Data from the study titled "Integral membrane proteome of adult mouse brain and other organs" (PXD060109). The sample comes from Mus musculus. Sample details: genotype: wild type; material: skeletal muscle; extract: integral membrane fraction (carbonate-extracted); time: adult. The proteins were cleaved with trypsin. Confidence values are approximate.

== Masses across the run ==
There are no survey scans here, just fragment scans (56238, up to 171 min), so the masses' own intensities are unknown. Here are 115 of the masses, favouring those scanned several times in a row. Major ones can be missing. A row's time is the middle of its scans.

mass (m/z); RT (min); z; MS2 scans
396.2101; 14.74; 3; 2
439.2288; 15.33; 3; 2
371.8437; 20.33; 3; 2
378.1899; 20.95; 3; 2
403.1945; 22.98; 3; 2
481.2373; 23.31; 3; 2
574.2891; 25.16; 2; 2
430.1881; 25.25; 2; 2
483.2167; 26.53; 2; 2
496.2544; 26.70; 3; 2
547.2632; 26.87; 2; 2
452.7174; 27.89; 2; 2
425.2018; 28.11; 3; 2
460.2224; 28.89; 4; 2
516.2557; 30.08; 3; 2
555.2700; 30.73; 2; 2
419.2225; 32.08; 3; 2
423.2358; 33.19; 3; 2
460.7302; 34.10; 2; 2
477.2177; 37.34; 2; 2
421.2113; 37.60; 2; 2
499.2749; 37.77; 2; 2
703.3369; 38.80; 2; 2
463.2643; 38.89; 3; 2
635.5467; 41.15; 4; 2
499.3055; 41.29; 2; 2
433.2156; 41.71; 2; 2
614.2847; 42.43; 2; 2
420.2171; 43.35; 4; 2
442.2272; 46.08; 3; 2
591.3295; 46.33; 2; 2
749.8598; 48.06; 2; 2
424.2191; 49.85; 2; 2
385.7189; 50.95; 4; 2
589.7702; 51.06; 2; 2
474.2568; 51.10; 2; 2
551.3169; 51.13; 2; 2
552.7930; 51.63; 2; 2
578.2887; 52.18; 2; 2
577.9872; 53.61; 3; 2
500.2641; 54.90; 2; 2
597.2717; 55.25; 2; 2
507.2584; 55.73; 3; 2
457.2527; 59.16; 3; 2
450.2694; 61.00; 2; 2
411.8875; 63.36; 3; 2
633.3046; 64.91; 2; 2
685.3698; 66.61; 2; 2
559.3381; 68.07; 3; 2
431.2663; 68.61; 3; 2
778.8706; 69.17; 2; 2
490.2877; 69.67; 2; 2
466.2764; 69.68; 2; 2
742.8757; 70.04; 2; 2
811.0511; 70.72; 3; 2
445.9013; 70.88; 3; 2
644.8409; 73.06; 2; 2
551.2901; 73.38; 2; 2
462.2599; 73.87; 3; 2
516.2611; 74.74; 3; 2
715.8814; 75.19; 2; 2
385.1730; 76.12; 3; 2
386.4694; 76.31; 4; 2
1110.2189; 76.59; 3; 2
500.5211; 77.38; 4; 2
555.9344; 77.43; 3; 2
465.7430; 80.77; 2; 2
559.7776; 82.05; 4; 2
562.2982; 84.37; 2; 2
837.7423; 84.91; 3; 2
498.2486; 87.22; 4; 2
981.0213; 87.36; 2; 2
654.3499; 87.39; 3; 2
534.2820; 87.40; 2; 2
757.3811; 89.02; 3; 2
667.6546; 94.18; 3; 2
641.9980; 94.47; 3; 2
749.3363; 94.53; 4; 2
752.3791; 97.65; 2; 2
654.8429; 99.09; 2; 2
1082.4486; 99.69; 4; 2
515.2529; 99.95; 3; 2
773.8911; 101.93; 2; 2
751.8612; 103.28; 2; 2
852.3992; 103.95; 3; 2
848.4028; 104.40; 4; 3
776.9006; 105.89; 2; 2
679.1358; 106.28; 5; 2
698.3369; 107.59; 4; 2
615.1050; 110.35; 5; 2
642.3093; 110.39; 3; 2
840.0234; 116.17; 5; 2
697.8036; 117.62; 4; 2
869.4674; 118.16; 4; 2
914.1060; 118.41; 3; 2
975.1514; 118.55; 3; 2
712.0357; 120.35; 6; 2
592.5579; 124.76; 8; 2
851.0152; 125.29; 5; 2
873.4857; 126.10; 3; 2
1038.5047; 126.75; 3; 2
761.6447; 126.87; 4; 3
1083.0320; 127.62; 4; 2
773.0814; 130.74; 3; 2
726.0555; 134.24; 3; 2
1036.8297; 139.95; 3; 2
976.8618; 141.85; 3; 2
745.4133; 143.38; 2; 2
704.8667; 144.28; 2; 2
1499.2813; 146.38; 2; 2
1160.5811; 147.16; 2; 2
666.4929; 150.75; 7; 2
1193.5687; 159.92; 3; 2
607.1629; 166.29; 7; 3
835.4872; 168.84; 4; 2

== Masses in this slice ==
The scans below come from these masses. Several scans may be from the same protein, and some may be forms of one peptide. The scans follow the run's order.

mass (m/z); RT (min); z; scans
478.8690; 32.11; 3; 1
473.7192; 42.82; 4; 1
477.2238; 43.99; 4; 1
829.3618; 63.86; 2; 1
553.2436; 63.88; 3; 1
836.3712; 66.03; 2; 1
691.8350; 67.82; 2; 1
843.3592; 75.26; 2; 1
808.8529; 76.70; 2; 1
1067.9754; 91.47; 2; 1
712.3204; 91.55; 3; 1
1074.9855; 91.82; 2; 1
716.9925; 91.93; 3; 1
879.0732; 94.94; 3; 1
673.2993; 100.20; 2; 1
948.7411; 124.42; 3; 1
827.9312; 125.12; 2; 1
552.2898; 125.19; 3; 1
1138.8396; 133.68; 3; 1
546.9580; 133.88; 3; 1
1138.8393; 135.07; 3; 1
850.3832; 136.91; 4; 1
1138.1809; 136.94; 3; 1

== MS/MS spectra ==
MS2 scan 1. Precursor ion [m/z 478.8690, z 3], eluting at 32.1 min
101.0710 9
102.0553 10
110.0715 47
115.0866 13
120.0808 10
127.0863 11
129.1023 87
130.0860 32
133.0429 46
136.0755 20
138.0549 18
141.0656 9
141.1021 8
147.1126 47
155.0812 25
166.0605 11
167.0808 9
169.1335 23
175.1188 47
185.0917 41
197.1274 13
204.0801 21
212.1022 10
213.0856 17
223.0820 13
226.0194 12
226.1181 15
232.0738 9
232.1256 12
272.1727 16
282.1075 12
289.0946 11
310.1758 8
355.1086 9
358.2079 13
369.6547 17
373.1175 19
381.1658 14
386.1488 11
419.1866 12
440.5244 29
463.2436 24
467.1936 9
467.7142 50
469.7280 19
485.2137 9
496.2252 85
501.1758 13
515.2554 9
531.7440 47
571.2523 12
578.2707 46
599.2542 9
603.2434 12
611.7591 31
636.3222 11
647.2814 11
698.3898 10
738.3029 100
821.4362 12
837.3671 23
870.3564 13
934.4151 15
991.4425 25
Peak annotations: 175.12 [y1 +R] | 463.24 [y3 +C(+57.02)K] | 232.13 [y3++] | 578.27 [y4 +D] | 738.30 [y5 +C(+57.02)] | 369.65 [y5++] | 837.37 [y6 +V] | 419.19 [y6++] | 934.42 [y7 +P] | 467.71 [y7++] | 991.44 [y8 +G] | 496.23 [y8++] | 531.74 [y9++ +A] | 611.76 [y10++ +C(+57.02)] | 440.52 [y11+++ +P] | 213.09 [b2 +DP] | 373.12 [b3 +C(+57.02)] | 501.18 [b5 +AG] | 603.24 [y10-NH3++] | 355.11 [b3-H2O] | 185.09 [a2] | 127.09 [internal GP-CO] | 155.08 [internal GP] | 169.13 [internal PV-CO] | 197.13 [internal PV] | 204.08 [internal C(+57.02)A-CO] | 226.12 [internal AGP] | 232.07 [internal C(+57.02)A] | 289.09 [internal C(+57.02)AG] | 386.15 [internal PC(+57.02)AG] | 133.04 [immonium C(cam)]
Candidate: DPC(+57.02)AGPVC(+57.02)DC(+57.02)KR
Probability correct: 99%
Alternative assignments: -
Source protein: Voltage-dependent calcium channel subunit alpha-2/delta-1 (Cacna2d1, O08532)

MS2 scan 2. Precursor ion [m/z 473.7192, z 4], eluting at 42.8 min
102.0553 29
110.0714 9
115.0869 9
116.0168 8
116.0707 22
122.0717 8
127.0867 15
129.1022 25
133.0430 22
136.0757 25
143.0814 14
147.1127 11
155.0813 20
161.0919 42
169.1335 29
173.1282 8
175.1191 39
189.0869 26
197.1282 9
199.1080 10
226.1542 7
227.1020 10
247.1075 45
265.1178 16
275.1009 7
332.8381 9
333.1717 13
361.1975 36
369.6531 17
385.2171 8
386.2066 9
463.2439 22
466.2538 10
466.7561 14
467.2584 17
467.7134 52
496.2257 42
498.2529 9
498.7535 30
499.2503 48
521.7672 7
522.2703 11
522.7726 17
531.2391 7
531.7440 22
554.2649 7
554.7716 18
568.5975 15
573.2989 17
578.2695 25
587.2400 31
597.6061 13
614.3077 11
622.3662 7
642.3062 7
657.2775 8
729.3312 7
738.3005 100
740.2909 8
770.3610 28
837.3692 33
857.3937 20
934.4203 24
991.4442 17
Relative to scan 1, this peptide measures about 457.26 Da heavier. The peaks in common include scan 1's y5, y5++, y6, y7, y7++, y8, y8++ and y9++.
Peak annotations: 175.12 [y1 +R] | 463.24 [y3 +C(+57.02)K] | 578.27 [y4 +D] | 738.30 [y5 +C(+57.02)] | 369.65 [y5++] | 837.37 [y6 +V] | 934.42 [y7 +P] | 467.71 [y7++] | 991.44 [y8 +G] | 496.23 [y8++] | 531.74 [y9++ +A] | 568.60 [y14+++] | 597.61 [y15+++ +S] | 189.09 [b2 +TS] | 573.30 [b5 +IRD] | 161.09 [a2] | 127.09 [internal GP-CO] | 155.08 [internal GP] | 169.13 [internal PV-CO] | 197.13 [internal PV] | 385.22 [internal IRD] | 133.04 [immonium C(cam)]
Candidate: TSIRDPC(+57.02)AGPVC(+57.02)DC(+57.02)KR
Probability correct: 99%
Alternative assignments: -
Source protein: Voltage-dependent calcium channel subunit alpha-2/delta-1 (Cacna2d1, O08532)

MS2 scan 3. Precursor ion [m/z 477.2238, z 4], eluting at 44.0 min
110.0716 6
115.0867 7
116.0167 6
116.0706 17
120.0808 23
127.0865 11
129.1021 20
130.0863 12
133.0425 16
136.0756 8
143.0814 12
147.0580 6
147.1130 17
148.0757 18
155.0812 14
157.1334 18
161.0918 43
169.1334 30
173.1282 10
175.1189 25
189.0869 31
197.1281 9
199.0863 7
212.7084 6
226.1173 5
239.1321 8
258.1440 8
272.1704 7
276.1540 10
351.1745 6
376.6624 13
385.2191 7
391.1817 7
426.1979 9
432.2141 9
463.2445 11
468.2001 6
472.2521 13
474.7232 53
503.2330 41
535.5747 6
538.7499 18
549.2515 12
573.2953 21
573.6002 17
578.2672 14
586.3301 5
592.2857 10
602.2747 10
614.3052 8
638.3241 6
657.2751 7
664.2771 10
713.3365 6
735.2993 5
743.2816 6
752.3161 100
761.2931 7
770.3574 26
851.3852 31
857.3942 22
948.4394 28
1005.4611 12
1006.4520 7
Compared with scan 2, the neutral mass is about 14.02 Da heavier. Recurring here: that scan's b2, b5, y1, y3 and y4. Moved by the same mass, divided by the ion's charge: that scan's y5 to 752.32, y5++ to 376.66, y6 to 851.39, y7 to 948.44, y7++ to 474.72.
Peak annotations: 175.12 [y1 +R] | 463.24 [y3 +C(+57.02)K] | 578.27 [y4 +D] | 752.32 [y5 +C(+71.04)] | 376.66 [y5++] | 851.39 [y6 +V] | 426.20 [y6++] | 948.44 [y7 +P] | 474.72 [y7++] | 1005.46 [y8 +G] | 503.23 [y8++] | 538.75 [y9++ +A] | 535.57 [y13+++] | 602.27 [y15+++ +SI] | 189.09 [b2 +TS] | 573.30 [b5 +IRD] | 161.09 [a2] | 127.09 [internal GP-CO] | 155.08 [internal GP] | 169.13 [internal PV-CO] | 197.13 [internal PV] | 226.12 [internal AGP] | 385.22 [internal IRD] | 472.25 [internal SIRD] | 133.04 [immonium C(cam)]
Candidate: TSIRDPC(+57.02)AGPVC(+71.04)DC(+57.02)KR
Probability correct: 90%
Alternative assignments: -
Source protein: Voltage-dependent calcium channel subunit alpha-2/delta-1 (Cacna2d1, O08532)

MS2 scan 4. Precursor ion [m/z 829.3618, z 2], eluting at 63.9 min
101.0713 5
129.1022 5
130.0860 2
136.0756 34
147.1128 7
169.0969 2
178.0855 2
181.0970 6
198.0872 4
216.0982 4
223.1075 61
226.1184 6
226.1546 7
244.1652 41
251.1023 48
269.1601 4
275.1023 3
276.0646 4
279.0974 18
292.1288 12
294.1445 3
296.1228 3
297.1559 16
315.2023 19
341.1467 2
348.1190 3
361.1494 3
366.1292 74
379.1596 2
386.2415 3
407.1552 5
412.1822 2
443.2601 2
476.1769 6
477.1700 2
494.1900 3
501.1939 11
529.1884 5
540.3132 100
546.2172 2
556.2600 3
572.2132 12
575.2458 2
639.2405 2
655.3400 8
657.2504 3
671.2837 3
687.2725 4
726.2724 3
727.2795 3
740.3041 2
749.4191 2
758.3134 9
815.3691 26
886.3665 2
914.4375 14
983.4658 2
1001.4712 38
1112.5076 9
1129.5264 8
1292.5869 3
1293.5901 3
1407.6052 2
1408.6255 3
Peak annotations: 147.11 [y1 +K] | 244.17 [y2 +P] | 315.20 [y3 +A] | 386.24 [y4 +A] | 443.26 [y5 +G] | 540.31 [y6 +P] | 655.34 [y7 +D] | 815.37 [y8 +C(+57.02)] | 914.44 [y9 +V] | 1001.47 [y10 +S] | 1129.53 [y11 +Q] | 1292.59 [y12 +Y] | 251.10 [b2 +SY] | 366.13 [b3 +D] | 529.19 [b4 +Y] | 657.25 [b5 +Q] | 129.10 [y1-H2O] | 130.09 [y1-NH3] | 226.15 [y2-H2O] | 983.47 [y10-H2O] | 1112.51 [y11-NH3] | 556.26 [y11-H2O++] | 348.12 [b3-H2O] | 639.24 [b5-H2O] | 726.27 [b6-H2O] | 223.11 [a2] | 501.19 [a4] | 169.10 [internal AP] | 198.09 [internal QS-H2O] | 216.10 [internal QS] | 226.12 [internal PGA] | 276.06 [internal C(+57.02)D] | 279.10 [internal YD] | 292.13 [internal YQ] | 297.16 [internal PGAA] | 341.15 [internal DPGA] | 361.15 [internal YQS-H2O] | 379.16 [internal YQS] | 407.16 [internal DYQ] | 494.19 [internal DYQS] | 101.07 [immonium Q] | 136.08 [immonium Y] | 1293.59 [y12 isotope]
Candidate: SYDYQSVC(+57.02)DPGAAPK
Probability correct: 99%
Alternative assignments: -
Source protein: Voltage-dependent calcium channel subunit alpha-2/delta-1 (Cacna2d1, O08532)

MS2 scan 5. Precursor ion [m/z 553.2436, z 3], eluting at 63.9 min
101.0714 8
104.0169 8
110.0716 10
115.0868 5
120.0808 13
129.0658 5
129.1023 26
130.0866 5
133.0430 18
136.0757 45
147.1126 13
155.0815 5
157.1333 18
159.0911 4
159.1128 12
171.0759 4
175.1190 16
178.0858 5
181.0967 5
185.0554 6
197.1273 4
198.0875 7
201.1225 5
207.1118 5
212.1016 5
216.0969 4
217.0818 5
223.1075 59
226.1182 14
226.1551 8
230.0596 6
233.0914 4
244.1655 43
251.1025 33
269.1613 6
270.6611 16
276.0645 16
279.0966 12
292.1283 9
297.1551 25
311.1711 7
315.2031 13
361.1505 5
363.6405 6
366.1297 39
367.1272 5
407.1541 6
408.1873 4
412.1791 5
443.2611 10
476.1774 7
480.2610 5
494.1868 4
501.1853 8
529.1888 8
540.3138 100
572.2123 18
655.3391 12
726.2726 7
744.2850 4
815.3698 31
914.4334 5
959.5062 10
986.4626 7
Same neutral mass as scan 4, at another charge and at about the same time. Shared peaks include that scan's y1, y2, y3, y5, y6, y7, y8 and y9.
Peak annotations: 147.11 [y1 +K] | 244.17 [y2 +P] | 315.20 [y3 +A] | 443.26 [y5 +GA] | 540.31 [y6 +P] | 270.66 [y6++] | 655.34 [y7 +D] | 815.37 [y8 +C(+57.02)] | 408.19 [y8++] | 914.43 [y9 +V] | 251.10 [b2 +SY] | 366.13 [b3 +D] | 529.19 [b4 +Y] | 744.29 [b6 +QS] | 129.10 [y1-H2O] | 130.09 [y1-NH3] | 226.16 [y2-H2O] | 233.09 [b2-H2O] | 726.27 [b6-H2O] | 223.11 [a2] | 129.07 [internal GA] | 155.08 [internal PG] | 198.09 [internal QS-H2O] | 216.10 [internal QS] | 226.12 [internal PGA] | 276.06 [internal C(+57.02)D] | 279.10 [internal YD] | 292.13 [internal YQ] | 297.16 [internal PGAA] | 407.15 [internal DYQ] | 494.19 [internal DYQS] | 101.07 [immonium Q] | 133.04 [immonium C(cam)] | 136.08 [immonium Y]
Candidate: SYDYQSVC(+57.02)DPGAAPK
Probability correct: 99%
Alternative assignments: -
Source protein: Voltage-dependent calcium channel subunit alpha-2/delta-1 (Cacna2d1, O08532)

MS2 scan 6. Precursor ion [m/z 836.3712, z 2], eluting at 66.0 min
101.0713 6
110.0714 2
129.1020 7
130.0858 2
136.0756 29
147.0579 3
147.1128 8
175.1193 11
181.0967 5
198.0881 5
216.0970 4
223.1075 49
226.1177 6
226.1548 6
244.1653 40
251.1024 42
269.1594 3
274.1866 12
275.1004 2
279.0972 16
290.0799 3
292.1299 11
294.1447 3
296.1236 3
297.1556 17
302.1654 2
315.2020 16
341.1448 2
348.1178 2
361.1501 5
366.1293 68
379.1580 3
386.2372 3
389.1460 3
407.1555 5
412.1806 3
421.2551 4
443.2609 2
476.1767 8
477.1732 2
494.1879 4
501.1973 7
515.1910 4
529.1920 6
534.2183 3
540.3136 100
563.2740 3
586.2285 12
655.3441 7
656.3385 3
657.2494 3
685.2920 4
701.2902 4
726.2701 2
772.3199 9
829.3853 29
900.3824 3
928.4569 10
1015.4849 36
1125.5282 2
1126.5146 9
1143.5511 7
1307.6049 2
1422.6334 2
Compared with scan 4, this peptide measures about 14.02 Da heavier. Shared peaks include scan 4's b5, y1, y2, y3, y4, y5, y6 and y7. Shifted by that mass: scan 4's y8 to 829.39, y9 to 928.46, y10 to 1015.48, y11 to 1143.55.
Peak annotations: 147.11 [y1 +K] | 244.17 [y2 +P] | 315.20 [y3 +A] | 386.24 [y4 +A] | 443.26 [y5 +G] | 540.31 [y6 +P] | 655.34 [y7 +D] | 829.39 [y8 +C(+71.04)] | 928.46 [y9 +V] | 1015.48 [y10 +S] | 1143.55 [y11 +Q] | 251.10 [b2 +SY] | 366.13 [b3 +D] | 529.19 [b4 +Y] | 657.25 [b5 +Q] | 129.10 [y1-H2O] | 130.09 [y1-NH3] | 226.15 [y2-H2O] | 1125.53 [y11-H2O] | 1126.51 [y11-NH3] | 563.27 [y11-H2O++] | 348.12 [b3-H2O] | 726.27 [b6-H2O] | 223.11 [a2] | 501.20 [a4] | 198.09 [internal QS-H2O] | 216.10 [internal QS] | 226.12 [internal PGA] | 279.10 [internal YD] | 290.08 [internal C(+71.04)D] | 292.13 [internal YQ] | 297.16 [internal PGAA] | 341.14 [internal DPGA] | 361.15 [internal YQS-H2O] | 379.16 [internal YQS] | 389.15 [internal VC(+71.04)D] | 407.16 [internal DYQ] | 476.18 [internal SVC(+71.04)D] | 494.19 [internal DYQS] | 101.07 [immonium Q] | 136.08 [immonium Y]
Candidate: SYDYQSVC(+71.04)DPGAAPK
Probability correct: 90%
Alternative assignments: -
Source protein: Voltage-dependent calcium channel subunit alpha-2/delta-1 (Cacna2d1, O08532)

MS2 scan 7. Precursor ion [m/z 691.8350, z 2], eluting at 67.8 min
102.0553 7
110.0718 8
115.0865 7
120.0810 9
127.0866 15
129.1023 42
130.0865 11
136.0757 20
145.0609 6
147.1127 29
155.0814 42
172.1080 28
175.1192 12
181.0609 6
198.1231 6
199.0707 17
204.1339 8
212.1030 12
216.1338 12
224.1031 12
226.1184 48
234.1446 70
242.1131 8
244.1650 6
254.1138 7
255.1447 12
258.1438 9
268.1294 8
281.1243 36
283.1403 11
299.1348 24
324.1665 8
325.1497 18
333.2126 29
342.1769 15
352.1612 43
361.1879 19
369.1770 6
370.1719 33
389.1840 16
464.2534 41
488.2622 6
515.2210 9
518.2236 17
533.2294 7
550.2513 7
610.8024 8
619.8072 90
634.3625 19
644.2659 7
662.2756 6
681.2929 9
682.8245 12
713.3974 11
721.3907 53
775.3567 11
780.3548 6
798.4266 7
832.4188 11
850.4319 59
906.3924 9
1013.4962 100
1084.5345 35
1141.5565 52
Peak annotations: 147.11 [y1 +K] | 234.14 [y2 +S] | 333.21 [y3 +V] | 464.25 [y4 +M] | 634.36 [y6 +GI] | 721.39 [y7 +S] | 850.43 [y8 +E] | 1013.50 [y9 +Y] | 1084.53 [y10 +A] | 1141.56 [y11 +G] | 619.81 [y12++ +P] | 145.06 [b2 +SG] | 242.11 [b3 +P] | 299.13 [b4 +G] | 370.17 [b5 +A] | 533.23 [b6 +Y] | 662.28 [b7 +E] | 129.10 [y1-H2O] | 130.09 [y1-NH3] | 216.13 [y2-H2O] | 832.42 [y8-H2O] | 610.80 [y12-H2O++] | 224.10 [b3-H2O] | 281.12 [b4-H2O] | 352.16 [b5-H2O] | 515.22 [b6-H2O] | 644.27 [b7-H2O] | 342.18 [a5] | 682.82 [precursor-H2O++] | 127.09 [internal GP-CO] | 155.08 [internal GP] | 212.10 [internal GPG] | 226.12 [internal PGA] | 258.14 [internal SGI] | 283.14 [internal GPGA] | 389.18 [internal PGAY] | 518.22 [internal PGAYE] | 102.06 [immonium E] | 136.08 [immonium Y]
Candidate: SGPGAYESGIMVSK
Probability correct: 99%
Alternative assignments: -
Source protein: Voltage-dependent calcium channel subunit alpha-2/delta-1 (Cacna2d1, O08532)

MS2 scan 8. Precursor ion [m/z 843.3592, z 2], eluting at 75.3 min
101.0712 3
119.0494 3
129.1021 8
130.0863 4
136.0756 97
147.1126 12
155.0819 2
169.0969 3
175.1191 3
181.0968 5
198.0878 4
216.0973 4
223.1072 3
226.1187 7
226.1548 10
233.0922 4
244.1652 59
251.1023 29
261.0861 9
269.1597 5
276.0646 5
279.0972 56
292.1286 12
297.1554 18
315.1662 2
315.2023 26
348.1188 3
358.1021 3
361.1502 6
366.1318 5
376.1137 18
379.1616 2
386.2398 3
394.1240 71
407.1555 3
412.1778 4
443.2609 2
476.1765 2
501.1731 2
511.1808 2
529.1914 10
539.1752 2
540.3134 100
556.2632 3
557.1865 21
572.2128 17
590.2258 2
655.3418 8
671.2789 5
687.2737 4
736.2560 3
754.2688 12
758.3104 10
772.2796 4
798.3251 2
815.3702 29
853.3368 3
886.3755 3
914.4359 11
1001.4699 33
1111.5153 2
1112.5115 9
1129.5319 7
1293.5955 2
Against scan 4, this peptide measures about 27.99 Da heavier. Shared peaks include that scan's y4, y5, y6, y7, y8, y9, y10 and y11. Moved by the same mass: scan 4's b2 to 279.10, b3 to 394.12, b4 to 557.19.
Peak annotations: 147.11 [y1 +K] | 244.17 [y2 +P] | 315.20 [y3 +A] | 386.24 [y4 +A] | 443.26 [y5 +G] | 540.31 [y6 +P] | 655.34 [y7 +D] | 815.37 [y8 +C(+57.02)] | 914.44 [y9 +V] | 1001.47 [y10 +S] | 1129.53 [y11 +Q] | 279.10 [b2 +(+27.99)-SY] | 394.12 [b3 +D] | 557.19 [b4 +Y] | 772.28 [b6 +QS] | 129.10 [y1-H2O] | 130.09 [y1-NH3] | 226.15 [y2-H2O] | 1111.52 [y11-H2O] | 1112.51 [y11-NH3] | 556.26 [y11-H2O++] | 261.09 [b2-H2O] | 376.11 [b3-H2O] | 539.18 [b4-H2O] | 754.27 [b6-H2O] | 853.34 [b7-H2O] | 251.10 [a2] | 366.13 [a3] | 529.19 [a4] | 155.08 [internal PG] | 169.10 [internal AP] | 198.09 [internal QS-H2O] | 216.10 [internal QS] | 226.12 [internal PGA] | 276.06 [internal C(+57.02)D] | 292.13 [internal YQ] | 297.16 [internal PGAA] | 315.17 [internal QSV] | 361.15 [internal YQS-H2O] | 379.16 [internal YQS] | 407.16 [internal DYQ] | 101.07 [immonium Q] | 136.08 [immonium Y]
Candidate: (+27.99)-SYDYQSVC(+57.02)DPGAAPK
Probability correct: 70%
Alternative assignments: S(+27.99)YDYQSVC(+57.02)DPGAAPK (prob. 15%)
Source protein: Voltage-dependent calcium channel subunit alpha-2/delta-1 (Cacna2d1, O08532)

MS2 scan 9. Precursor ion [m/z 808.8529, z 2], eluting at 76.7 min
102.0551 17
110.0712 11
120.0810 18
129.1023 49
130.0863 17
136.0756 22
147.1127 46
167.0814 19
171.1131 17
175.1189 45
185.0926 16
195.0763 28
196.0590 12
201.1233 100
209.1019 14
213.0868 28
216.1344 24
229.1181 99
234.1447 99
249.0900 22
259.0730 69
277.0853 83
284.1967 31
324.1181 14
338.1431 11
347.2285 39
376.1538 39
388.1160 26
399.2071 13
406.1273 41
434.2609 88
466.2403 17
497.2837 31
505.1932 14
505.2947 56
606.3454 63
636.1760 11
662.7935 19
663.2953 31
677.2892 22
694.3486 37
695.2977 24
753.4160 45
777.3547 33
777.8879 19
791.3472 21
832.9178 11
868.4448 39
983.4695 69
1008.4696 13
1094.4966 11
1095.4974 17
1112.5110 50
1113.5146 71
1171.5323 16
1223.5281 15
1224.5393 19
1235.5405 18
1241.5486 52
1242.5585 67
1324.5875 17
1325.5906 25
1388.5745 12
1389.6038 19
Peak annotations: 147.11 [y1 +K] | 234.14 [y2 +S] | 347.23 [y3 +L] | 434.26 [y4 +S] | 505.29 [y5 +A] | 606.35 [y6 +T] | 753.42 [y7 +F] | 868.44 [y8 +D] | 983.47 [y9 +D] | 1112.51 [y10 +E] | 1241.55 [y11 +E] | 229.12 [b2 +VE] | 376.15 [b3 +M(+15.99)] | 505.19 [b4 +E] | 129.10 [y1-H2O] | 130.09 [y1-NH3] | 216.13 [y2-H2O] | 1094.50 [y10-H2O] | 1324.59 [y12-CH4SO] | 201.12 [a2] | 249.09 [internal EM(+15.99)-CO] | 259.07 [internal EM(+15.99)-H2O] | 277.09 [internal EM(+15.99)] | 388.12 [internal EM(+15.99)E-H2O] | 406.13 [internal EM(+15.99)E] | 102.06 [immonium E] | 120.08 [immonium F] | 1242.56 [y11 isotope] | 1325.59 [y12-CH4SO isotope]
Candidate: VEM(+15.99)EEDDFTASLSK
Probability correct: 99%
Alternative assignments: -
Source protein: Voltage-dependent calcium channel subunit alpha-2/delta-1 (Cacna2d1, O08532)

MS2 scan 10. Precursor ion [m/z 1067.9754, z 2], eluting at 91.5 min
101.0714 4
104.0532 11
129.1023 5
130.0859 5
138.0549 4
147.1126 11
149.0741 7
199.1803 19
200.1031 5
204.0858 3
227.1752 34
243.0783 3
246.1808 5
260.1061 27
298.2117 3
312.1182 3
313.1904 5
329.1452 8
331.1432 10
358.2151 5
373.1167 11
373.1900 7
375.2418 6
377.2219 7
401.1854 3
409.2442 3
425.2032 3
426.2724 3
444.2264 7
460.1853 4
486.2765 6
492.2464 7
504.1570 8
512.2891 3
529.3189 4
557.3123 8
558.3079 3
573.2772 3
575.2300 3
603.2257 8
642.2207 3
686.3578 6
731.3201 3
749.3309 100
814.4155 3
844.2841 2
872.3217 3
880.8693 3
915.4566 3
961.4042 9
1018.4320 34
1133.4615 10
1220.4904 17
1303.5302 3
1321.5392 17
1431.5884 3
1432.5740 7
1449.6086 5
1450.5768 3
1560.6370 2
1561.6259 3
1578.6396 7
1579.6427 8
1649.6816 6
Peak annotations: 147.11 [y1 +K] | 246.18 [y2 +V] | 377.22 [y3 +M] | 492.25 [y4 +D] | 749.33 [y6 +PC(+57.02)] | 961.40 [y8 +PD] | 1018.43 [y9 +G] | 1133.46 [y10 +D] | 1220.49 [y11 +S] | 1321.54 [y12 +T] | 1449.61 [y13 +Q] | 1578.64 [y14 +E] | 1649.68 [y15 +A] | 227.18 [b2 +LL] | 358.22 [b3 +M] | 486.28 [b4 +Q] | 557.31 [b5 +A] | 686.36 [b6 +E] | 814.42 [b7 +Q] | 915.46 [b8 +T] | 129.10 [y1-H2O] | 130.09 [y1-NH3] | 731.32 [y6-H2O] | 1303.53 [y12-H2O] | 1431.59 [y13-H2O] | 1432.57 [y13-NH3] | 1560.64 [y14-H2O] | 1561.63 [y14-NH3] | 199.18 [a2] | 529.32 [a5] | 200.10 [internal QA] | 260.11 [internal MQ] | 329.15 [internal QAE] | 331.14 [internal MQA] | 373.12 [internal DPC(+57.02)] | 373.19 [internal LMQ] | 444.23 [internal LMQA] | 460.19 [internal MQAE] | 504.16 [internal PC(+57.02)DM] | 603.23 [internal PC(+57.02)DMV] | 101.07 [immonium Q] | 104.05 [immonium M] | 1579.64 [y14 isotope]
Candidate: LLMQAEQTSDGPDPC(+57.02)DMVK
Probability correct: 99%
Alternative assignments: -
Source protein: Voltage-dependent calcium channel subunit alpha-2/delta-1 (Cacna2d1, O08532)

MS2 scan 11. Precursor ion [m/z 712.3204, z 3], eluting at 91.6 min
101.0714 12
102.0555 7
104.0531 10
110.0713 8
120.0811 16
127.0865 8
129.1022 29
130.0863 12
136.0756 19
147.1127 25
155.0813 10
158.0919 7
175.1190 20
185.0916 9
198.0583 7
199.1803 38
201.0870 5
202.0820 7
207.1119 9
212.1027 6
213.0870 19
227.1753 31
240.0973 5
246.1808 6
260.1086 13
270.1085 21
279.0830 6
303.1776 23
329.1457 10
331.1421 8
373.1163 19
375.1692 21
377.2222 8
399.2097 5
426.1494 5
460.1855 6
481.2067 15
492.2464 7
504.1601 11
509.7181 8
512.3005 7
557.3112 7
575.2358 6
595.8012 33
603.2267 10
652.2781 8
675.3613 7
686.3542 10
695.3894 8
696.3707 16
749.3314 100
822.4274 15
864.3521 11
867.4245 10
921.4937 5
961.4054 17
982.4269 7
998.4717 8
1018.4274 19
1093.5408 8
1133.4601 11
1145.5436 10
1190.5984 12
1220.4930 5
Same neutral mass as scan 10, at another charge and at about the same time. Recurring here: scan 10's y2, y3, y4, y6, y8, y9, y10 and y11.
Peak annotations: 147.11 [y1 +K] | 246.18 [y2 +V] | 377.22 [y3 +M] | 492.25 [y4 +D] | 652.28 [y5 +C(+57.02)] | 749.33 [y6 +P] | 375.17 [y6++] | 864.35 [y7 +D] | 961.41 [y8 +P] | 481.21 [y8++] | 1018.43 [y9 +G] | 509.72 [y9++] | 1133.46 [y10 +D] | 1220.49 [y11 +S] | 227.18 [b2 +LL] | 557.31 [b5 +MQA] | 686.35 [b6 +E] | 129.10 [y1-H2O] | 130.09 [y1-NH3] | 199.18 [a2] | 127.09 [internal GP-CO] | 155.08 [internal GP] | 185.09 [internal PD-CO] | 201.09 [internal AE] | 213.09 [internal PD] | 270.11 [internal DGP] | 329.15 [internal QAE] | 331.14 [internal MQA] | 373.12 [internal DPC(+57.02)] | 460.19 [internal MQAE] | 504.16 [internal PC(+57.02)DM] | 603.23 [internal PC(+57.02)DMV] | 101.07 [immonium Q] | 102.06 [immonium E] | 104.05 [immonium M]
Candidate: LLMQAEQTSDGPDPC(+57.02)DMVK
Probability correct: 99%
Alternative assignments: -
Source protein: Voltage-dependent calcium channel subunit alpha-2/delta-1 (Cacna2d1, O08532)

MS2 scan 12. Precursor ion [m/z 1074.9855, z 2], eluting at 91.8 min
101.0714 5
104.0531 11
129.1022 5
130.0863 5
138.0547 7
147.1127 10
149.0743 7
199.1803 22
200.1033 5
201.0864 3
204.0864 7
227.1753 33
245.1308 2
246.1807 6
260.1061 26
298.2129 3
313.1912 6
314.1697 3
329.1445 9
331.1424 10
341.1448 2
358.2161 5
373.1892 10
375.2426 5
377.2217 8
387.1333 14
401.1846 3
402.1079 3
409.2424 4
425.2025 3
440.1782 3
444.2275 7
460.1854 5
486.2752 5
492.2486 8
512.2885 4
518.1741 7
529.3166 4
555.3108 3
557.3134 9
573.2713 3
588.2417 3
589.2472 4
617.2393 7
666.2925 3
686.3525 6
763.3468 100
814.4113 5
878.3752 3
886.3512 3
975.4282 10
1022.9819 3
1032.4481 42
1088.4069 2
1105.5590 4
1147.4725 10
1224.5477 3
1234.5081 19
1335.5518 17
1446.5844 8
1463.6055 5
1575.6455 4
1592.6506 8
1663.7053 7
Against scan 11, this peptide measures about 14.02 Da heavier. Recurring here: that scan's b2, b5, b6, y1, y2, y3 and y4. Shifted by that mass: that scan's y5 to 666.29, y6 to 763.35, y7 to 878.38, y8 to 975.43, y9 to 1032.45.
Peak annotations: 147.11 [y1 +K] | 246.18 [y2 +V] | 377.22 [y3 +M] | 492.25 [y4 +D] | 666.29 [y5 +C(+71.04)] | 763.35 [y6 +P] | 878.38 [y7 +D] | 975.43 [y8 +P] | 1032.45 [y9 +G] | 1147.47 [y10 +D] | 1234.51 [y11 +S] | 1335.55 [y12 +T] | 1463.61 [y13 +Q] | 1592.65 [y14 +E] | 1663.71 [y15 +A] | 227.18 [b2 +LL] | 358.22 [b3 +M] | 486.28 [b4 +Q] | 557.31 [b5 +A] | 686.35 [b6 +E] | 814.41 [b7 +Q] | 129.10 [y1-H2O] | 130.09 [y1-NH3] | 1446.58 [y13-NH3] | 199.18 [a2] | 529.32 [a5] | 200.10 [internal QA] | 201.09 [internal AE] | 245.13 [internal LM] | 260.11 [internal MQ] | 329.14 [internal QAE] | 331.14 [internal MQA] | 373.19 [internal LMQ] | 387.13 [internal DPC(+71.04)] | 444.23 [internal LMQA] | 460.19 [internal MQAE] | 518.17 [internal PC(+71.04)DM] | 617.24 [internal PC(+71.04)DMV] | 101.07 [immonium Q] | 104.05 [immonium M]
Candidate: LLMQAEQTSDGPDPC(+71.04)DMVK
Probability correct: 90%
Alternative assignments: -
Source protein: Voltage-dependent calcium channel subunit alpha-2/delta-1 (Cacna2d1, O08532)

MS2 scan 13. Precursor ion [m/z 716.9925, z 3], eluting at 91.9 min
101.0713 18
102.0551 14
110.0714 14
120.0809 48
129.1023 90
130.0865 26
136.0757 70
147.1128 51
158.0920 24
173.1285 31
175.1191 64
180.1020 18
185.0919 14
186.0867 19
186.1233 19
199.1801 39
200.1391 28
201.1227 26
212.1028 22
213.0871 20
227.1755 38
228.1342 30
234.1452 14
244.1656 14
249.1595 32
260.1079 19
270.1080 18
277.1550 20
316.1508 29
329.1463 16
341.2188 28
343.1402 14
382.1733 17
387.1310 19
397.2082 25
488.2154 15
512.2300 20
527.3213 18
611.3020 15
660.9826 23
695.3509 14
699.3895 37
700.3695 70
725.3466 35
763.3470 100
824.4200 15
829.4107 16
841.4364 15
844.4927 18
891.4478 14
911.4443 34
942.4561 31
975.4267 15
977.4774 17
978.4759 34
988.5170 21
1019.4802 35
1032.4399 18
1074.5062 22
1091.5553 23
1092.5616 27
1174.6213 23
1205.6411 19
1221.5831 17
Peak annotations: no ion series assigned
Candidate: no confident match

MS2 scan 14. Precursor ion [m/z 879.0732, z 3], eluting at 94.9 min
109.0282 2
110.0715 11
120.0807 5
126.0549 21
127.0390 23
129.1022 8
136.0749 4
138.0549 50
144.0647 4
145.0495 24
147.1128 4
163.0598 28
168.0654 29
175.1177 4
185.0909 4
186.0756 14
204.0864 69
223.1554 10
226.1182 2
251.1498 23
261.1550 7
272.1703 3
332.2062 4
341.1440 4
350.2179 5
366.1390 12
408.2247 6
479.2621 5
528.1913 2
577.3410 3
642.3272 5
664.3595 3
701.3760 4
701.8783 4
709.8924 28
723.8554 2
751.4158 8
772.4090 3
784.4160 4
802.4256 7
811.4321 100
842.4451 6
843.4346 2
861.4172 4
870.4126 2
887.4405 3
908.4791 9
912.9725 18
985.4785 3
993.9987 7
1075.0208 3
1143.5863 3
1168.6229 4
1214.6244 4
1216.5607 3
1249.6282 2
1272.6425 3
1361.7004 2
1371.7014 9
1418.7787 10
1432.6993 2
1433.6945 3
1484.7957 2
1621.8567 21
Peak annotations: 147.11 [y1 +K] | 261.16 [y2 +N] | 408.22 [y3 +F] | 479.26 [y4 +A] | 642.33 [y5 +Y] | 842.45 [y7 +SL] | 1168.62 [y10 +VNI] | 251.15 [b2 +HL] | 350.22 [b3 +V] | 577.34 [b5 +NI] | 129.10 [y1-H2O] | 332.21 [b3-H2O] | 223.16 [a2] | 138.05 [oxonium HexNAc fragment] | 144.06 [oxonium HexNAc fragment] | 168.07 [oxonium HexNAc-2H2O] | 186.08 [oxonium HexNAc-H2O] | 204.09 [oxonium HexNAc] | 366.14 [oxonium HexHexNAc] | 528.19 [oxonium Hex2HexNAc] | 709.89 [Y0++] | 811.43 [Y1++] | 912.97 [Y2++] | 994.00 [Y3++] | 1075.02 [Y4++] | 1418.78 [Y0] | 1621.86 [Y1] | 110.07 [immonium H] | 120.08 [immonium F] | 136.07 [immonium Y]
Candidate: HLVN(+1216.42)ISLYAFNK
Probability correct: 90%
Alternative assignments: -
Source protein: Voltage-dependent calcium channel subunit alpha-2/delta-1 (Cacna2d1, O08532)

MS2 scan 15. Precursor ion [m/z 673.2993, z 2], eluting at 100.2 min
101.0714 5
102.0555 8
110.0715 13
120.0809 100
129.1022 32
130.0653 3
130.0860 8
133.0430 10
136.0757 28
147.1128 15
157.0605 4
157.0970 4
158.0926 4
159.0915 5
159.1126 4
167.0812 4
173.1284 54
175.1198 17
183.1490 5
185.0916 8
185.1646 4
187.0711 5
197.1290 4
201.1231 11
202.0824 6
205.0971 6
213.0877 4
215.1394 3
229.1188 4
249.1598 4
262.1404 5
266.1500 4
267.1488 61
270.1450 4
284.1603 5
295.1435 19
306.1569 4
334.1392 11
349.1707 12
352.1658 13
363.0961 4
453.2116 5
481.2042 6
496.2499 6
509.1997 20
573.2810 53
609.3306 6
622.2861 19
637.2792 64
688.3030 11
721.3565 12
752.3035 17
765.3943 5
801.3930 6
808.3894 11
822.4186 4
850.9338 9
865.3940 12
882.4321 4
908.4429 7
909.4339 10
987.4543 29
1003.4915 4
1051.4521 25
Peak annotations: 175.12 [y1 +R] | 306.16 [y2 +M] | 637.28 [y5 +PSM(+15.99)] | 752.30 [y6 +D] | 865.39 [y7 +I] | 1051.45 [y9 +GE] | 295.14 [b2 +FF] | 352.17 [b3 +G] | 481.20 [b4 +E] | 158.09 [y1-NH3] | 573.28 [y5-CH4SO] | 688.30 [y6-CH4SO] | 801.39 [y7-CH4SO] | 987.45 [y9-CH4SO] | 267.15 [a2] | 453.21 [a4] | 334.14 [internal FGE] | 102.06 [immonium E] | 120.08 [immonium F]
Candidate: FFGEIDPSM(+15.99)MR
Probability correct: 85%
Alternative assignments: FFGEIDPSMM(+15.99)R (prob. 15%)
Source protein: Voltage-dependent calcium channel subunit alpha-2/delta-1 (Cacna2d1, O08532)

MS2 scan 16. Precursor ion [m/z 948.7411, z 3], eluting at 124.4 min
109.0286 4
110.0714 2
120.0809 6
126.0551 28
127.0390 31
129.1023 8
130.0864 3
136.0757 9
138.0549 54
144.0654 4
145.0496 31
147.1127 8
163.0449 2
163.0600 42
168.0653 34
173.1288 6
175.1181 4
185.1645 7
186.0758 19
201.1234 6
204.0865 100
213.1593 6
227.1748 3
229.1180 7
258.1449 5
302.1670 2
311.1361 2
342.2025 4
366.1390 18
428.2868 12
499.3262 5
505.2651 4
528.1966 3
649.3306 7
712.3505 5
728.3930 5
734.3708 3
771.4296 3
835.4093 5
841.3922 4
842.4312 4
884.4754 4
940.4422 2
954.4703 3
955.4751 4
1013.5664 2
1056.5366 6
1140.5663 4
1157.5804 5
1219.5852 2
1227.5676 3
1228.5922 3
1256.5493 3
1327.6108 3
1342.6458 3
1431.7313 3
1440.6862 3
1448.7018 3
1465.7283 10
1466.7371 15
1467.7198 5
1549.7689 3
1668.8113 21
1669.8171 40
Peak annotations: no ion series assigned
Candidate: no peptide assigned

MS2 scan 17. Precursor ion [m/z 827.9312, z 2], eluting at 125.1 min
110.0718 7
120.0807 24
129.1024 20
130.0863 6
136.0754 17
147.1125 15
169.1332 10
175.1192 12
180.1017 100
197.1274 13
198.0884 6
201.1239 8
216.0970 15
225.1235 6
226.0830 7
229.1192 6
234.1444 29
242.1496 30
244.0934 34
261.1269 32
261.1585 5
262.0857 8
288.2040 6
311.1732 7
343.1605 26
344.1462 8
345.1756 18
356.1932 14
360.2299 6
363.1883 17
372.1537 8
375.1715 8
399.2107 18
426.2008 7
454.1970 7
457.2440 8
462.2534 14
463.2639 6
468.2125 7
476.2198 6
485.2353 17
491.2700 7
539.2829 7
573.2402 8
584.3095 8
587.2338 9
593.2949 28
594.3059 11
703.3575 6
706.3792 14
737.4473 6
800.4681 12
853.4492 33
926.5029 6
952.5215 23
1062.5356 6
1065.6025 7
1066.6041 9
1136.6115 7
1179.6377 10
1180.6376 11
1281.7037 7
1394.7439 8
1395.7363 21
Peak annotations: 147.11 [y1 +K] | 234.14 [y2 +S] | 363.19 [y3 +E] | 462.25 [y4 +V] | 593.29 [y5 +M] | 706.38 [y6 +I] | 853.45 [y7 +F] | 952.52 [y8 +V] | 1065.60 [y9 +L] | 1179.64 [y10 +N] | 1394.74 [y12 +NT] | 261.13 [b2 +LM(+15.99)] | 375.17 [b3 +N] | 476.22 [b4 +T] | 703.36 [b6 +NL] | 129.10 [y1-H2O] | 130.09 [y1-NH3] | 345.18 [y3-H2O] | 197.13 [b2-CH4SO] | 311.17 [b3-CH4SO] | 573.24 [b5-NH3] | 360.23 [internal LVF] | 491.27 [internal VFIM] | 120.08 [immonium F] | 1066.60 [y9 isotope] | 1180.64 [y10 isotope]
Candidate: LM(+15.99)NTNLVFIMVESK
Probability correct: 99%
Alternative assignments: -
Source protein: Voltage-dependent calcium channel subunit alpha-2/delta-1 (Cacna2d1, O08532)

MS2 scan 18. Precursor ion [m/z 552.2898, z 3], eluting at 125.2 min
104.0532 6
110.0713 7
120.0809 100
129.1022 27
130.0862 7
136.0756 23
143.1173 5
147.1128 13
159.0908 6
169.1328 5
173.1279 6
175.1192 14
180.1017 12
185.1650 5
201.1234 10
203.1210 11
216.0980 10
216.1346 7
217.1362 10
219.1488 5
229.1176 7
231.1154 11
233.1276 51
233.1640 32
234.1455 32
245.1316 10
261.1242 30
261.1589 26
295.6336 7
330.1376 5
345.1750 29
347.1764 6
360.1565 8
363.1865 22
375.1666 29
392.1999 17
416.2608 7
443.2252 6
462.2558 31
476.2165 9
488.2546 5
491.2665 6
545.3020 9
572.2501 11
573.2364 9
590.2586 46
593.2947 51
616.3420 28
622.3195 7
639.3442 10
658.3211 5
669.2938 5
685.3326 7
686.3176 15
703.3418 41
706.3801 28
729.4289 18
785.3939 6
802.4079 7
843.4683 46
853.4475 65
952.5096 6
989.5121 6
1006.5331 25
Same neutral mass as scan 17, at another charge and at about the same time. The peaks in common include that scan's y1, y2, y3, y4, y5, y6, y7 and y8.
Peak annotations: 147.11 [y1 +K] | 234.15 [y2 +S] | 363.19 [y3 +E] | 462.26 [y4 +V] | 593.29 [y5 +M] | 706.38 [y6 +I] | 853.45 [y7 +F] | 952.51 [y8 +V] | 261.12 [b2 +LM(+15.99)] | 375.17 [b3 +N] | 476.22 [b4 +T] | 590.26 [b5 +N] | 703.34 [b6 +L] | 802.41 [b7 +V] | 129.10 [y1-H2O] | 130.09 [y1-NH3] | 216.13 [y2-H2O] | 345.18 [y3-H2O] | 572.25 [b5-H2O] | 573.24 [b5-NH3] | 639.34 [b6-CH4SO] | 685.33 [b6-H2O] | 686.32 [b6-NH3] | 785.39 [b7-NH3] | 233.13 [a2] | 347.18 [a3] | 201.12 [internal VE-CO] | 203.12 [internal MV-CO] | 216.10 [internal NT] | 217.14 [internal IM-CO] | 229.12 [internal VE] | 231.12 [internal MV] | 233.16 [internal FI-CO] | 245.13 [internal IM] | 261.16 [internal FI] | 330.14 [internal NTN] | 360.16 [internal MVE] | 392.20 [internal FIM] | 443.23 [internal NTNL] | 491.27 [internal VFIM] | 104.05 [immonium M] | 120.08 [immonium F]
Candidate: LM(+15.99)NTNLVFIMVESK
Probability correct: 99%
Alternative assignments: -
Source protein: Voltage-dependent calcium channel subunit alpha-2/delta-1 (Cacna2d1, O08532)

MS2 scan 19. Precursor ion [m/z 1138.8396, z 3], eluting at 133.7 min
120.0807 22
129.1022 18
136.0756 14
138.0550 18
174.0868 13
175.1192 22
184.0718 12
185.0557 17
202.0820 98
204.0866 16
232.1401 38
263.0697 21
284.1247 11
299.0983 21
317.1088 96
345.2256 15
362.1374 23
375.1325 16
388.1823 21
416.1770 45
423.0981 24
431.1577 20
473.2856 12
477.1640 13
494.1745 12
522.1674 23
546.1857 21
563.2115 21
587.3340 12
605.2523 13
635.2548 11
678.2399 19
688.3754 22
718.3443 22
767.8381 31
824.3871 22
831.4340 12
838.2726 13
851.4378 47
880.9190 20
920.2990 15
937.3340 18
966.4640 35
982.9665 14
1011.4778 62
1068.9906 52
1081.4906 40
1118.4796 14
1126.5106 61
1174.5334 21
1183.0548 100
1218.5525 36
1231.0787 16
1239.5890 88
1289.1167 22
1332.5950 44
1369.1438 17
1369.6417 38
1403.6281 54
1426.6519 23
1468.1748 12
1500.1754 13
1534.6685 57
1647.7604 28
Peak annotations: 175.12 [y1 +R] | 232.14 [y2 +G] | 345.23 [y3 +I] | 473.29 [y4 +Q] | 688.38 [y6 +TN] | 851.44 [y7 +Y] | 966.46 [y8 +D] | 1081.49 [y9 +D] | 1218.55 [y10 +H] | 1332.60 [y11 +N] | 1403.63 [y12 +A] | 1534.67 [y13 +M] | 767.84 [y13++] | 1647.76 [y14 +L] | 824.39 [y14++] | 880.92 [y15++ +L] | 982.97 [y17++ +GF] | 1011.48 [y18++ +G] | 1068.99 [y19++ +D] | 1126.51 [y20++ +D] | 1183.05 [y21++ +L] | 1239.59 [y22++ +I] | 1289.12 [y23++ +V] | 1369.14 [y24++ +C(+57.02)] | 1426.65 [y25++ +D] | 1500.18 [y26++ +M(+15.99)] | 202.08 [b2 +NS] | 317.11 [b3 +D] | 416.18 [b4 +V] | 563.21 [b5 +M(+15.99)] | 678.24 [b6 +D] | 838.27 [b7 +C(+57.02)] | 937.33 [b8 +V] | 1174.53 [y21-NH3++] | 1231.08 [y22-NH3++] | 1468.17 [y26-CH4SO++] | 184.07 [b2-H2O] | 185.06 [b2-NH3] | 299.10 [b3-H2O] | 546.19 [b5-NH3] | 174.09 [a2] | 388.18 [a4] | 263.07 [internal M(+15.99)D] | 362.14 [internal DVM(+15.99)] | 375.13 [internal DC(+57.02)V] | 423.10 [internal M(+15.99)DC(+57.02)] | 477.16 [internal DVM(+15.99)D] | 522.17 [internal VM(+15.99)DC(+57.02)] | 120.08 [immonium F] | 136.08 [immonium Y] | 1369.64 [y24++ isotope]
Candidate: NSDVM(+15.99)DC(+57.02)VILDDGGFLLMANHDDYTNQIGR
Probability correct: 99%
Alternative assignments: -
Source protein: Voltage-dependent calcium channel subunit alpha-2/delta-1 (Cacna2d1, O08532)

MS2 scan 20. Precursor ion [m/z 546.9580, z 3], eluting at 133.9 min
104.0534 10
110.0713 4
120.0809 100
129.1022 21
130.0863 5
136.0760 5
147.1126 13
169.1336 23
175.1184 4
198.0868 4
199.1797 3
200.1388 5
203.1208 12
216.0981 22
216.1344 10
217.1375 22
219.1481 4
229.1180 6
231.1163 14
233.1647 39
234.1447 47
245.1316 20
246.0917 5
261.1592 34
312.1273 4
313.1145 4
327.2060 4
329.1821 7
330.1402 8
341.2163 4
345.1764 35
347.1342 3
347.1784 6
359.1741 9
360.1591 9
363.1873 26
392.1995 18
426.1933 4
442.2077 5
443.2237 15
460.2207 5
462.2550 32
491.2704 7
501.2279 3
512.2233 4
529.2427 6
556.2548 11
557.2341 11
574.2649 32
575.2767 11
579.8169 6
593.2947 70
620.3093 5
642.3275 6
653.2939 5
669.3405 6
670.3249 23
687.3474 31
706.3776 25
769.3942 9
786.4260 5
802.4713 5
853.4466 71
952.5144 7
Against scan 18, this peptide measures about 16.00 Da lighter. The peaks in common include scan 18's y1, y2, y3, y4, y5, y6, y7 and y8. Moved by the same mass: that scan's b2 to 245.13, b3 to 359.17, b4 to 460.22, b5 to 574.26, b6 to 687.35.
Peak annotations: 147.11 [y1 +K] | 234.14 [y2 +S] | 363.19 [y3 +E] | 462.26 [y4 +V] | 593.29 [y5 +M] | 706.38 [y6 +I] | 853.45 [y7 +F] | 952.51 [y8 +V] | 245.13 [b2 +LM] | 359.17 [b3 +N] | 460.22 [b4 +T] | 574.26 [b5 +N] | 687.35 [b6 +L] | 129.10 [y1-H2O] | 130.09 [y1-NH3] | 216.13 [y2-H2O] | 345.18 [y3-H2O] | 442.21 [b4-H2O] | 556.25 [b5-H2O] | 557.23 [b5-NH3] | 669.34 [b6-H2O] | 670.32 [b6-NH3] | 769.39 [b7-NH3] | 217.14 [a2] | 198.09 [internal NT-H2O] | 203.12 [internal MV-CO] | 216.10 [internal NT] | 229.12 [internal VE] | 231.12 [internal MV] | 233.16 [internal FI-CO] | 246.09 [internal MN] | 261.16 [internal FI] | 312.13 [internal NTN-H2O] | 329.18 [internal TNL] | 330.14 [internal NTN] | 360.16 [internal MVE] | 392.20 [internal FIM] | 443.22 [internal NTNL] | 491.27 [internal VFIM] | 104.05 [immonium M] | 120.08 [immonium F]
Candidate: LMNTNLVFIMVESK
Probability correct: 99%
Alternative assignments: -
Source protein: Voltage-dependent calcium channel subunit alpha-2/delta-1 (Cacna2d1, O08532)

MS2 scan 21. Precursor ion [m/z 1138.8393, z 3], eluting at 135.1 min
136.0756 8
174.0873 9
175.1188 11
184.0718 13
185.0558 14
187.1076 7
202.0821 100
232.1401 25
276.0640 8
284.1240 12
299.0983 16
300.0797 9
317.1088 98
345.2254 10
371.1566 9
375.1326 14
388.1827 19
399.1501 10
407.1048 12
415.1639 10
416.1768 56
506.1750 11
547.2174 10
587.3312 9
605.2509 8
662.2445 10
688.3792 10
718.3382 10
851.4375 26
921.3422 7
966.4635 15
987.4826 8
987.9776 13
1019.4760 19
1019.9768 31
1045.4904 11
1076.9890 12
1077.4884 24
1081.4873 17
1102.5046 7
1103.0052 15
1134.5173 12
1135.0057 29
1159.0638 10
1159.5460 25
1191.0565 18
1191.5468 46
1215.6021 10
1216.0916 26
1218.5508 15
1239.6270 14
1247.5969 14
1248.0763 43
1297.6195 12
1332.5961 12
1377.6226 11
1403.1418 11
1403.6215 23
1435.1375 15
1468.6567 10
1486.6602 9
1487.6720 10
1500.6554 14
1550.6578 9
The same precursor as scan 19. A modification may sit on another residue here, which would move the fragments between the two sites. The peaks in common include that scan's y3, y6, y7, y8, y9, y10, y11 and y12.
Peak annotations: 175.12 [y1 +R] | 232.14 [y2 +G] | 345.23 [y3 +I] | 587.33 [y5 +NQ] | 688.38 [y6 +T] | 851.44 [y7 +Y] | 966.46 [y8 +D] | 1081.49 [y9 +D] | 1218.55 [y10 +H] | 1332.60 [y11 +N] | 1403.62 [y12 +A] | 1550.66 [y13 +M(+15.99)] | 1019.48 [y18++] | 1076.99 [y19++ +D] | 1247.60 [y22++ +ILD] | 202.08 [b2 +NS] | 317.11 [b3 +D] | 416.18 [b4 +V] | 547.22 [b5 +M] | 662.24 [b6 +D] | 921.34 [b8 +C(+57.02)V] | 1486.66 [y13-CH4SO] | 987.48 [y18-CH4SO++] | 184.07 [b2-H2O] | 185.06 [b2-NH3] | 299.10 [b3-H2O] | 300.08 [b3-NH3] | 399.15 [b4-NH3] | 174.09 [a2] | 388.18 [a4] | 276.06 [internal DC(+57.02)] | 375.13 [internal DC(+57.02)V] | 407.10 [internal MDC(+57.02)] | 506.18 [internal VMDC(+57.02)] | 136.08 [immonium Y] | 987.98 [y18-CH4SO++ isotope] | 1019.98 [y18++ isotope] | 1077.49 [y19++ isotope] | 1487.67 [y13-CH4SO isotope]
Candidate: NSDVMDC(+57.02)VILDDGGFLLM(+15.99)ANHDDYTNQIGR
Probability correct: 99%
Alternative assignments: -
Source protein: Voltage-dependent calcium channel subunit alpha-2/delta-1 (Cacna2d1, O08532)

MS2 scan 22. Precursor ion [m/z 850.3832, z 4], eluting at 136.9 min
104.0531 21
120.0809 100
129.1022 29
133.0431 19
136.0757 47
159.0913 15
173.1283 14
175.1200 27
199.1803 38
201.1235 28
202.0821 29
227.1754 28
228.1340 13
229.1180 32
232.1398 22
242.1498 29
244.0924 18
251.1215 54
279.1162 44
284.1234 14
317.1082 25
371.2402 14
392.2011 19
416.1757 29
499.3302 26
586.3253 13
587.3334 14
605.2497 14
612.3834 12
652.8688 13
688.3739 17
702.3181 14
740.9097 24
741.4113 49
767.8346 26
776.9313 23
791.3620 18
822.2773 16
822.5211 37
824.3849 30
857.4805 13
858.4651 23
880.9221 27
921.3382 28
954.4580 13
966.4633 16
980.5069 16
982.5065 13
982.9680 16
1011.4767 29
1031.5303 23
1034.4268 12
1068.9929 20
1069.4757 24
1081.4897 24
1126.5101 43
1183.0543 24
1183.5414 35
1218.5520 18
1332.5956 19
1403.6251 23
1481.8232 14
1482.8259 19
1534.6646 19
Against scan 21, this peptide measures about 15.99 Da lighter. Recurring here: that scan's y2, y5, y6, y8, y9, y10, y11 and y12. Shifted by that mass, divided by the ion's charge: scan 21's y13 to 1534.66, y18++ to 1011.48, y19++ to 1068.99.
Peak annotations: 175.12 [y1 +R] | 232.14 [y2 +G] | 587.33 [y5 +NQI] | 688.37 [y6 +T] | 966.46 [y8 +DY] | 1081.49 [y9 +D] | 1218.55 [y10 +H] | 1332.60 [y11 +N] | 1403.63 [y12 +A] | 702.32 [y12++] | 1534.66 [y13 +M] | 767.83 [y13++] | 824.38 [y14++ +L] | 880.92 [y15++ +L] | 954.46 [y16++ +F] | 982.97 [y17++ +G] | 1011.48 [y18++ +G] | 1068.99 [y19++ +D] | 1126.51 [y20++ +D] | 1183.05 [y21++ +L] | 202.08 [b2 +NS] | 317.11 [b3 +D] | 416.18 [b4 +V] | 822.28 [b7 +MDC(+57.02)] | 921.34 [b8 +V] | 1034.43 [b9 +I] | 199.18 [internal IL-CO] | 201.12 [internal LD-CO] | 227.18 [internal IL] | 229.12 [internal LD] | 242.15 [internal QI] | 104.05 [immonium M] | 120.08 [immonium F] | 133.04 [immonium C(cam)] | 136.08 [immonium Y]
Candidate: NSDVMDC(+57.02)VILDDGGFLLMANHDDYTNQIGR
Probability correct: 99%
Alternative assignments: -
Source protein: Voltage-dependent calcium channel subunit alpha-2/delta-1 (Cacna2d1, O08532)

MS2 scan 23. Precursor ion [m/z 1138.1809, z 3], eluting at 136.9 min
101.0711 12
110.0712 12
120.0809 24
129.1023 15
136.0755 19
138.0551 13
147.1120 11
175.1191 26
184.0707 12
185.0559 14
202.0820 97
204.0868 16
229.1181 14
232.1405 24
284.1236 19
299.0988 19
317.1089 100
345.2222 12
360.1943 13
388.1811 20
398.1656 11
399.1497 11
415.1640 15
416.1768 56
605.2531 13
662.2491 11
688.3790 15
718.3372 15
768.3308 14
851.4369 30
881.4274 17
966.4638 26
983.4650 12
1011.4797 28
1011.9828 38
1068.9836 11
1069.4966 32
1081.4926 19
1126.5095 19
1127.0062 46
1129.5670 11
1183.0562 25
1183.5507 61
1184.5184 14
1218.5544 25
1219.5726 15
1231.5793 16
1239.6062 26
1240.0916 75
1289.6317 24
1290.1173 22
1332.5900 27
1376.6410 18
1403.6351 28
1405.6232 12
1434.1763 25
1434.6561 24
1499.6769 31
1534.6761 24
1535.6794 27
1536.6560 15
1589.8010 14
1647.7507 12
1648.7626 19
Relative to scan 22, this peptide measures about 14.02 Da heavier. Recurring here: scan 22's y10, y11, y12, y13, y18++, y19++, y20++ and y21++.
Peak annotations: 175.12 [y1 +R] | 232.14 [y2 +G] | 345.22 [y3 +I] | 688.38 [y6 +TNQ] | 851.44 [y7 +Y] | 966.46 [y8 +D] | 1081.49 [y9 +D] | 1218.55 [y10 +H] | 1332.59 [y11 +N] | 1403.64 [y12 +A] | 1534.68 [y13 +M] | 1647.75 [y14 +L] | 1011.48 [y18++] | 1068.98 [y19++ +D] | 1126.51 [y20++ +D] | 1183.06 [y21++ +L] | 1239.61 [y22++ +I] | 202.08 [b2 +NS] | 317.11 [b3 +D] | 416.18 [b4 +V] | 662.25 [b6 +MD] | 184.07 [b2-H2O] | 185.06 [b2-NH3] | 299.10 [b3-H2O] | 398.17 [b4-H2O] | 399.15 [b4-NH3] | 388.18 [a4] | 229.12 [internal LD] | 101.07 [immonium Q] | 110.07 [immonium H] | 120.08 [immonium F] | 136.08 [immonium Y] | 1011.98 [y18++ isotope] | 1127.01 [y20++ isotope] | 1183.55 [y21++ isotope] | 1535.68 [y13 isotope] | 1648.76 [y14 isotope]
Candidate: NSDVMDC(+71.04)VILDDGGFLLMANHDDYTNQIGR
Probability correct: 70%
Alternative assignments: -
Source protein: Voltage-dependent calcium channel subunit alpha-2/delta-1 (Cacna2d1, O08532), if the peptide is right

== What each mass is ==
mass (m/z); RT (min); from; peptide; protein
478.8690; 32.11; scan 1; DPC(+57.02)AGPVC(+57.02)DC(+57.02)KR; Cacna2d1
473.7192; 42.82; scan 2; TSIRDPC(+57.02)AGPVC(+57.02)DC(+57.02)KR; Cacna2d1
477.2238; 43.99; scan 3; TSIRDPC(+57.02)AGPVC(+71.04)DC(+57.02)KR; Cacna2d1
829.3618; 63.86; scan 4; SYDYQSVC(+57.02)DPGAAPK; Cacna2d1
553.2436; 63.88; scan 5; SYDYQSVC(+57.02)DPGAAPK; Cacna2d1
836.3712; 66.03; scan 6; SYDYQSVC(+71.04)DPGAAPK; Cacna2d1
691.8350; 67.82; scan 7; SGPGAYESGIMVSK; Cacna2d1
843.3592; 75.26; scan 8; (+27.99)-SYDYQSVC(+57.02)DPGAAPK (site uncertain); Cacna2d1
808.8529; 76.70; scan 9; VEM(+15.99)EEDDFTASLSK; Cacna2d1
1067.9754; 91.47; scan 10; LLMQAEQTSDGPDPC(+57.02)DMVK; Cacna2d1
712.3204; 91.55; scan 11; LLMQAEQTSDGPDPC(+57.02)DMVK; Cacna2d1
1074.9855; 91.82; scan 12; LLMQAEQTSDGPDPC(+71.04)DMVK; Cacna2d1
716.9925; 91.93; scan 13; unknown; -
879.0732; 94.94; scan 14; HLVN(+1216.42)ISLYAFNK; Cacna2d1
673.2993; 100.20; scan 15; FFGEIDPSM(+15.99)MR (site uncertain); Cacna2d1
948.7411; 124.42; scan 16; unknown; -
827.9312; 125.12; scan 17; LM(+15.99)NTNLVFIMVESK; Cacna2d1
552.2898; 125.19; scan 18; LM(+15.99)NTNLVFIMVESK; Cacna2d1
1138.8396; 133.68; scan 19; NSDVM(+15.99)DC(+57.02)VILDDGGFLLMANHDDYTNQIGR; Cacna2d1
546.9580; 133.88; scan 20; LMNTNLVFIMVESK; Cacna2d1
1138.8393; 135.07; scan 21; NSDVMDC(+57.02)VILDDGGFLLM(+15.99)ANHDDYTNQIGR; Cacna2d1
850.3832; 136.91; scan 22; NSDVMDC(+57.02)VILDDGGFLLMANHDDYTNQIGR; Cacna2d1
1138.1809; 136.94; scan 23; NSDVMDC(+71.04)VILDDGGFLLMANHDDYTNQIGR (uncertain); Cacna2d1, if the peptide is right

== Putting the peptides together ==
- Scans 1, 2, 3, 4, 5, 6, 7, 8, 9, 10, 11, 12, 14, 15, 17, 18, 19, 20, 21 and 22: 10 peptides of Voltage-dependent calcium channel subunit alpha-2/delta-1 (Cacna2d1, O08532). These scans cover residues 783-796, 828-911, 958-971, 1008-1021 and 1030-1048 of its 1103 residues. Scan 23 may belong here too.